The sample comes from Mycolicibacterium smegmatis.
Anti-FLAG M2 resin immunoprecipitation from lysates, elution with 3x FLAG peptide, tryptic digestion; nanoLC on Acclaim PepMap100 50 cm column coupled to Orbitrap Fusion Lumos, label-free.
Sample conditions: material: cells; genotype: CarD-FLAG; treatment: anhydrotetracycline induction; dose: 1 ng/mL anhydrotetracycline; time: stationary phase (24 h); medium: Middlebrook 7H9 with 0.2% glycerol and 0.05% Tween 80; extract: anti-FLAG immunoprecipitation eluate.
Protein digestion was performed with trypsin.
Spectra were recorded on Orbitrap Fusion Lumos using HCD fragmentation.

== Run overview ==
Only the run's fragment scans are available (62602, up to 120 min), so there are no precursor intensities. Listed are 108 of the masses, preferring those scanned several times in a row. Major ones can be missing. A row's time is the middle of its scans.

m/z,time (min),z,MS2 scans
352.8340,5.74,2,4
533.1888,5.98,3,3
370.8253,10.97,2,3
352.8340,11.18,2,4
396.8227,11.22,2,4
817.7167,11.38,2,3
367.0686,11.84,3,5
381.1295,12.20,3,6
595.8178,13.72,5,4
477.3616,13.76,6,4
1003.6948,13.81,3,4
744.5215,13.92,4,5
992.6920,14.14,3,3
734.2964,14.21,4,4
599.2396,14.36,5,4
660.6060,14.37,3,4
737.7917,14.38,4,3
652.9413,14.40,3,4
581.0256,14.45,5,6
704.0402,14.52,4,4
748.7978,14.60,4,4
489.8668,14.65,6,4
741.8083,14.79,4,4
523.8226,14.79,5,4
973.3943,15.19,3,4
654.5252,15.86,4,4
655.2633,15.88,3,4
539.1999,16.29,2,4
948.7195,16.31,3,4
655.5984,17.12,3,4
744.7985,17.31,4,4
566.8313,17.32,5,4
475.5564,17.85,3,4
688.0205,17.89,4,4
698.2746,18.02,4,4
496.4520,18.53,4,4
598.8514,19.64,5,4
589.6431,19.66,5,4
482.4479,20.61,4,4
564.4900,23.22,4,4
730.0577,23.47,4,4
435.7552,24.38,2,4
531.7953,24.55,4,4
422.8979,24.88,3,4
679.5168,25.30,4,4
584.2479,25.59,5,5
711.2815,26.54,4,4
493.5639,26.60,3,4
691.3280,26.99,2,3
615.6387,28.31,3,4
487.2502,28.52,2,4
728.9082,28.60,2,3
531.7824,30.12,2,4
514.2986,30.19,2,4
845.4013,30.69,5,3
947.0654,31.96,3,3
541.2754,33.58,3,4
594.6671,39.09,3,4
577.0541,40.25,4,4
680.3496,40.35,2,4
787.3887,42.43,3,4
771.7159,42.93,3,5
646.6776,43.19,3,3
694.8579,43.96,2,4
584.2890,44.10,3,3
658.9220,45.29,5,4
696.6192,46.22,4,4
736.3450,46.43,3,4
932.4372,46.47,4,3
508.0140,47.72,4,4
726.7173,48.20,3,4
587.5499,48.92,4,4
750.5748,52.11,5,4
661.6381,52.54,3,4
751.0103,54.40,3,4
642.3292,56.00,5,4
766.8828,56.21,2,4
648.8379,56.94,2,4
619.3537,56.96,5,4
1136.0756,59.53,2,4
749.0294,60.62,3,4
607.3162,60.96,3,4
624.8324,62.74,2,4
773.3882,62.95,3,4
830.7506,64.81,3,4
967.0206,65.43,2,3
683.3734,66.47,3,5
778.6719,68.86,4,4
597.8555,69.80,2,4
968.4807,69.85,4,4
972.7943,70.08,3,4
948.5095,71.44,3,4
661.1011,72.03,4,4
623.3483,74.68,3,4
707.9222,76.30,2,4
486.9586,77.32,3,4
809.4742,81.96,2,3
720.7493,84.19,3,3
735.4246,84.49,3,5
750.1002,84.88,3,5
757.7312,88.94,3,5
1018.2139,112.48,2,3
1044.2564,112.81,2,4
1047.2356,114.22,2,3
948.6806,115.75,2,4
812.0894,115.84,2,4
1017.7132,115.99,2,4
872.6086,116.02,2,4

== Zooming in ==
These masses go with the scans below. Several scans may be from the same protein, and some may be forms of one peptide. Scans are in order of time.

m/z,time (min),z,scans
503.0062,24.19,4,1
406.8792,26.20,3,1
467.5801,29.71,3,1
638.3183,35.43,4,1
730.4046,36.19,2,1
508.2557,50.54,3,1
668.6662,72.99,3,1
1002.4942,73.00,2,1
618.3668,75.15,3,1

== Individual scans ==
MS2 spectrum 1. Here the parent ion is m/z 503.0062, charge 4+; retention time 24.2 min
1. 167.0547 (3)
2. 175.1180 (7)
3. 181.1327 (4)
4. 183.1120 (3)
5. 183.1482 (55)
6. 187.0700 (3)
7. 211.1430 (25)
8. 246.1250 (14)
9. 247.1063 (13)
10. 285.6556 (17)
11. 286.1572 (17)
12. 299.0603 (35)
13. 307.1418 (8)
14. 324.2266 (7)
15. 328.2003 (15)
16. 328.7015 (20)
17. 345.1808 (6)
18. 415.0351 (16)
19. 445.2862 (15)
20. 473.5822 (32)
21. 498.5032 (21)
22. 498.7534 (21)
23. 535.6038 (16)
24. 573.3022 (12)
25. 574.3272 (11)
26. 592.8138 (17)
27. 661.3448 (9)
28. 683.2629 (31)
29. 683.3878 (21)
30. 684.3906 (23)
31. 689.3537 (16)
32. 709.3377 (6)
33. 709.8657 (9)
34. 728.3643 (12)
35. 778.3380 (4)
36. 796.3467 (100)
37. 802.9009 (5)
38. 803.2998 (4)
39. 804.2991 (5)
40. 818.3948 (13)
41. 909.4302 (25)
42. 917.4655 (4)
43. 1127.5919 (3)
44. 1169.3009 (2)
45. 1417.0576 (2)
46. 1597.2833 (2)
Best hit: QYLGEPHGPLVEDEAAKR
Estimated confidence: 99%
Source protein: Acyltransferase plsB1 (MSMEI_4586, I7FQL6)
Matched peaks:
175.1180,y1
445.2862,y4
574.3272,y5
689.3537,y6
345.1808,y6 2+
818.3948,y7
917.4655,y8
1127.5919,y10
592.8138,y11 2+
661.3448,y12 2+
709.8657,y13 2+
473.5822,y13 3+
802.9009,y15 2+
535.6038,y15 3+
573.3022,y16 3+
709.3377,b13-H2O 2+
909.4302,b17-NH3 2+
498.5032,prec-H2O 4+
498.7534,prec-NH3 4+

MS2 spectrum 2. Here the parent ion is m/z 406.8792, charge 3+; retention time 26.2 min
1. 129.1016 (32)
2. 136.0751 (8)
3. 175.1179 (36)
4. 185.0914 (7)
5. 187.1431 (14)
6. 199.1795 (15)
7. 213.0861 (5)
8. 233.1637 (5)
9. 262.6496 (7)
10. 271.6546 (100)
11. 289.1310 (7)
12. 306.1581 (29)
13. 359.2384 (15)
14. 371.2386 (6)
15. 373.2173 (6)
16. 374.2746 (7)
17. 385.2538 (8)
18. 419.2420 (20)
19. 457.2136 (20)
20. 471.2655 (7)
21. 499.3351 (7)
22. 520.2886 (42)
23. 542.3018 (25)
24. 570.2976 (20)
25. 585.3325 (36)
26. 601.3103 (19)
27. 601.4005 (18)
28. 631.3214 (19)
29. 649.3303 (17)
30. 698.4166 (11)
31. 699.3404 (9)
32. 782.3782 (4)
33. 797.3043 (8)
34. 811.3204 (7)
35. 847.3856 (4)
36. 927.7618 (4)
Best hit: AGRDGIETLMR
Estimated confidence: 99%
Source protein: Acyltransferase plsB1 (MSMEI_4586, I7FQL6)
Matched peaks:
175.1179,y1
306.1581,y2
419.2420,y3
520.2886,y4
649.3303,y5
457.2136,b5
570.2976,b6
699.3404,b7
289.1310,y2-NH3
631.3214,y5-H2O
782.3782,b8-H2O
542.3018,a6

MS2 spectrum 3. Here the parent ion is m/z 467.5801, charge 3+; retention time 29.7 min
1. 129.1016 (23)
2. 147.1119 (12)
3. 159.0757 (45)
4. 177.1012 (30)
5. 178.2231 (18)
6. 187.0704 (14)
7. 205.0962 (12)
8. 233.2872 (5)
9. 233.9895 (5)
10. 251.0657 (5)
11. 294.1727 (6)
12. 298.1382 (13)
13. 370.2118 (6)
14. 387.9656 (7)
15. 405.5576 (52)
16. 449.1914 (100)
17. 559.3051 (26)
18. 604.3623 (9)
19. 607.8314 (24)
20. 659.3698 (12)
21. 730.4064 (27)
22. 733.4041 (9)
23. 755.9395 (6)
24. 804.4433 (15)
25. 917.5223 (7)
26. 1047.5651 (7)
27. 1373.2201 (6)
Best hit: DAPAEIAEKDLTK
Estimated confidence: 99%
Source protein: Acyltransferase plsB1 (MSMEI_4586, I7FQL6)
Matched peaks:
147.1119,y1
604.3623,y5
733.4041,y6
804.4433,y7
917.5223,y8
559.3051,y10 2+
607.8314,y11 2+
405.5576,y11 3+
187.0704,b2
129.1016,y1-H2O
294.1727,y5-NH3 2+
159.0757,a2
298.1382,internal-PAE

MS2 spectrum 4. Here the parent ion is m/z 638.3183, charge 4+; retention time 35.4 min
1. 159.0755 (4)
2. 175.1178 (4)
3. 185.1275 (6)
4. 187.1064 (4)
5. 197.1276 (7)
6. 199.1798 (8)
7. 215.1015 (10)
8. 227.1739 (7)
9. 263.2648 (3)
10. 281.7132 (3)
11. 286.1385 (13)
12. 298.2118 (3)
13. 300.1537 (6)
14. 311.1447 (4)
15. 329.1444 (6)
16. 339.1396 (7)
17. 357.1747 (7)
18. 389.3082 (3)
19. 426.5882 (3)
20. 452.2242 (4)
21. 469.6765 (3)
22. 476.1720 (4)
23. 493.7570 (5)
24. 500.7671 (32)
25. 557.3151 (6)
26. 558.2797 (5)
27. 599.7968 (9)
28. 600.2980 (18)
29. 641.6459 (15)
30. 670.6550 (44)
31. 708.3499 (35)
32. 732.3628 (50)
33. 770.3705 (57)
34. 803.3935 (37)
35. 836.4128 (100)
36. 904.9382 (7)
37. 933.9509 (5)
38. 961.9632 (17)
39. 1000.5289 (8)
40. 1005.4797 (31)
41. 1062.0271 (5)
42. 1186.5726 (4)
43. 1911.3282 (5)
Best hit: AAVDALSGGHPVTC(+57.02)VDTGREPVWR
Estimated confidence: 99%
Source protein: Acyltransferase plsB1 (MSMEI_4586, I7FQL6)
Matched peaks:
175.1178,y1
557.3151,y4
1000.5289,y8
500.7671,y8 2+
558.2797,y9 2+
836.4128,y14 2+
904.9382,y15 2+
961.9632,y17 2+
641.6459,y17 3+
1005.4797,y18 2+
670.6550,y18 3+
1062.0271,y19 2+
708.3499,y19 3+
770.3705,y21 3+
803.3935,y22 3+
357.1747,b4
159.0755,internal-TG
185.1275,internal-AL
187.1064,internal-VD-CO
197.1276,internal-PV
215.1015,internal-VD
286.1385,internal-AVD
300.1537,internal-DAL
339.1396,internal-SGGH

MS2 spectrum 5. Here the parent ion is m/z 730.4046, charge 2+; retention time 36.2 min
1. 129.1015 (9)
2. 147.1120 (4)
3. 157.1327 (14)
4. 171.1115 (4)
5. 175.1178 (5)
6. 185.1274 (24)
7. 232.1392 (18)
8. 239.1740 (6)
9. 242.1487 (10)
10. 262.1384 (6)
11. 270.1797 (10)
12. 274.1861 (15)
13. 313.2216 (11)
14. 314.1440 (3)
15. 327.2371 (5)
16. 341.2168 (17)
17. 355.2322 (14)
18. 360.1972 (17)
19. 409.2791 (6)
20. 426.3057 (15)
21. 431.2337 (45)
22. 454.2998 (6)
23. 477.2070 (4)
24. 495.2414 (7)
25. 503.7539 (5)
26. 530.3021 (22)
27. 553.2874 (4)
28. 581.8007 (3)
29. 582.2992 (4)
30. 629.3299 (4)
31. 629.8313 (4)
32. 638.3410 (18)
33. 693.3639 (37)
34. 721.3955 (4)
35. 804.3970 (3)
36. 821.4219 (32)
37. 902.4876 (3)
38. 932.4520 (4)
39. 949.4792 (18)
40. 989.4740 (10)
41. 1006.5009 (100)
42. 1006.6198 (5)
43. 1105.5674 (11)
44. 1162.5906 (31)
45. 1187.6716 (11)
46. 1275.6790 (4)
Best hit: LALGVGQQYVAQGR
Estimated confidence: 99%
Source protein: Acyltransferase plsB1 (MSMEI_4586, I7FQL6)
Matched peaks:
175.1178,y1
232.1392,y2
360.1972,y3
431.2337,y4
530.3021,y5
693.3639,y6
821.4219,y7
949.4792,y8
1006.5009,y9
503.7539,y9 2+
1105.5674,y10
553.2874,y10 2+
1162.5906,y11
581.8007,y11 2+
1275.6790,y12
638.3410,y12 2+
185.1274,b2
355.2322,b4
454.2998,b5
804.3970,y7-NH3
932.4520,y8-NH3
989.4740,y9-NH3
495.2414,y9-NH3 2+
629.8313,y12-NH3 2+
157.1327,a2
327.2371,a4
426.3057,a5
721.3955,prec-H2O 2+
171.1115,internal-LG
242.1487,internal-ALG
270.1797,internal-LGV
314.1440,internal-GQQ
341.2168,internal-ALGV
477.2070,internal-GQQY
582.2992,y11 2+ M+1

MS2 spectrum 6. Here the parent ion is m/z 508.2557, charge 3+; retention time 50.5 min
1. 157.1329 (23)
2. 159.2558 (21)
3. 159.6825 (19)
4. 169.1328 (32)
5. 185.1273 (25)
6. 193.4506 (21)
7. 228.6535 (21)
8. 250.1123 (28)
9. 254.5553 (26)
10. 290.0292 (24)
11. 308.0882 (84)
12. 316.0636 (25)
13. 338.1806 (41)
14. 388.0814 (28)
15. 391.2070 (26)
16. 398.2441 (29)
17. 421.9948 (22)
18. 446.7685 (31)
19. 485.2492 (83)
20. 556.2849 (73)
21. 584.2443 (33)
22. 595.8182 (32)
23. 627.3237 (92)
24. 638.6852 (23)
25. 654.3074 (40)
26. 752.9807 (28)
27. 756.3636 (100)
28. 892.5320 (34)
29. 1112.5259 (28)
Best hit: IAPENELEAAFYR
Estimated confidence: 99%
Source protein: Acyltransferase plsB1 (MSMEI_4586, I7FQL6)
Matched peaks:
338.1806,y2
485.2492,y3
556.2849,y4
627.3237,y5
756.3636,y6
1112.5259,y9
185.1273,b2
654.3074,b6
157.1329,a2

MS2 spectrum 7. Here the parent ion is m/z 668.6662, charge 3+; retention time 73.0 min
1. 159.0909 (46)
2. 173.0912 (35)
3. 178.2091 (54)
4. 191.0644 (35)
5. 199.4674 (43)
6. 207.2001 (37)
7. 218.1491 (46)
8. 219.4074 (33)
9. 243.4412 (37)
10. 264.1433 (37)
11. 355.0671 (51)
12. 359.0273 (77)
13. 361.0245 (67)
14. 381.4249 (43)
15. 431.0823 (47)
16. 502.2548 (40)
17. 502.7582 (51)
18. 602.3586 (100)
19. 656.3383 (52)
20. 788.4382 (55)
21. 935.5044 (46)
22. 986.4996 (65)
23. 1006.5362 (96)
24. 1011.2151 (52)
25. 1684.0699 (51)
Best hit: TADAEGDPLQAFWTQVVR
Estimated confidence: 90%
Source protein: Acyltransferase plsB1 (MSMEI_4586, I7FQL6)
Matched peaks:
602.3586,y5
788.4382,y6
935.5044,y7
1006.5362,y8
173.0912,b2
159.0909,W immonium

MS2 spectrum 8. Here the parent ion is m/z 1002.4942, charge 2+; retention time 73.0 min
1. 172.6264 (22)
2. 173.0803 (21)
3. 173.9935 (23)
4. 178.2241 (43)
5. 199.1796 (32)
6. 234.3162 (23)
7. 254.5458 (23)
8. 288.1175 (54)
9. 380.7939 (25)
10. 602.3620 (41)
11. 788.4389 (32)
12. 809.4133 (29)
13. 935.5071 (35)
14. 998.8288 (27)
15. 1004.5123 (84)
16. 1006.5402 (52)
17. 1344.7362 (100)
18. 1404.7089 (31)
Same neutral mass as scan 7, in a different charge state and at about the same time. Shared peaks include that scan's y5, y6, y7 and y8.
Best hit: TADAEGDPLQAFWTQVVR
Estimated confidence: 90%
Source protein: Acyltransferase plsB1 (MSMEI_4586, I7FQL6)
Matched peaks:
602.3620,y5
788.4389,y6
935.5071,y7
1006.5402,y8
1344.7362,y11
288.1175,b3

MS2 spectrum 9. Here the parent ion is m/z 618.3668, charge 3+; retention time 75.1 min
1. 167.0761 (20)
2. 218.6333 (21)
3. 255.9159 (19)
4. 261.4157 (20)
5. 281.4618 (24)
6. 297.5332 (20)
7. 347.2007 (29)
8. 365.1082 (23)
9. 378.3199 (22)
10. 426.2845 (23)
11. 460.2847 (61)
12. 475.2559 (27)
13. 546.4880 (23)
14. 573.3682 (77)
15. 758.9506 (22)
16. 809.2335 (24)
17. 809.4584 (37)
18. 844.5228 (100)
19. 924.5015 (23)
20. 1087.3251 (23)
Best hit: VTPVNATNLVSALLLTAR
Estimated confidence: 60%
Source protein: Acyltransferase plsB1 (MSMEI_4586, I7FQL6), if the peptide is right
Matched peaks:
347.2007,y3
460.2847,y4
573.3682,y5
844.5228,y8

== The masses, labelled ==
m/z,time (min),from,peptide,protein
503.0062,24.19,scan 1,QYLGEPHGPLVEDEAAKR,Acyltransferase plsB1 (I7FQL6)
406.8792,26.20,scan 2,AGRDGIETLMR,Acyltransferase plsB1 (I7FQL6)
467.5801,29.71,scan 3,DAPAEIAEKDLTK,Acyltransferase plsB1 (I7FQL6)
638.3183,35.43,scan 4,AAVDALSGGHPVTC(+57.02)VDTGREPVWR,Acyltransferase plsB1 (I7FQL6)
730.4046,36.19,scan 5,LALGVGQQYVAQGR,Acyltransferase plsB1 (I7FQL6)
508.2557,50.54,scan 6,IAPENELEAAFYR,Acyltransferase plsB1 (I7FQL6)
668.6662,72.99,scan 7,TADAEGDPLQAFWTQVVR,Acyltransferase plsB1 (I7FQL6)
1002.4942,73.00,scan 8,TADAEGDPLQAFWTQVVR,Acyltransferase plsB1 (I7FQL6)
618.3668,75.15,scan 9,VTPVNATNLVSALLLTAR (uncertain),"Acyltransferase plsB1 (I7FQL6), if the peptide is right"

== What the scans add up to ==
- Scans 1, 2, 3, 4, 5, 6, 7 and 8: 7 peptides of Acyltransferase plsB1 (MSMEI_4586, I7FQL6). These scans cover residues 442-459, 535-571, 594-611, 648-658 and 685-711 of its 786 residues. Scan 9 may belong here too.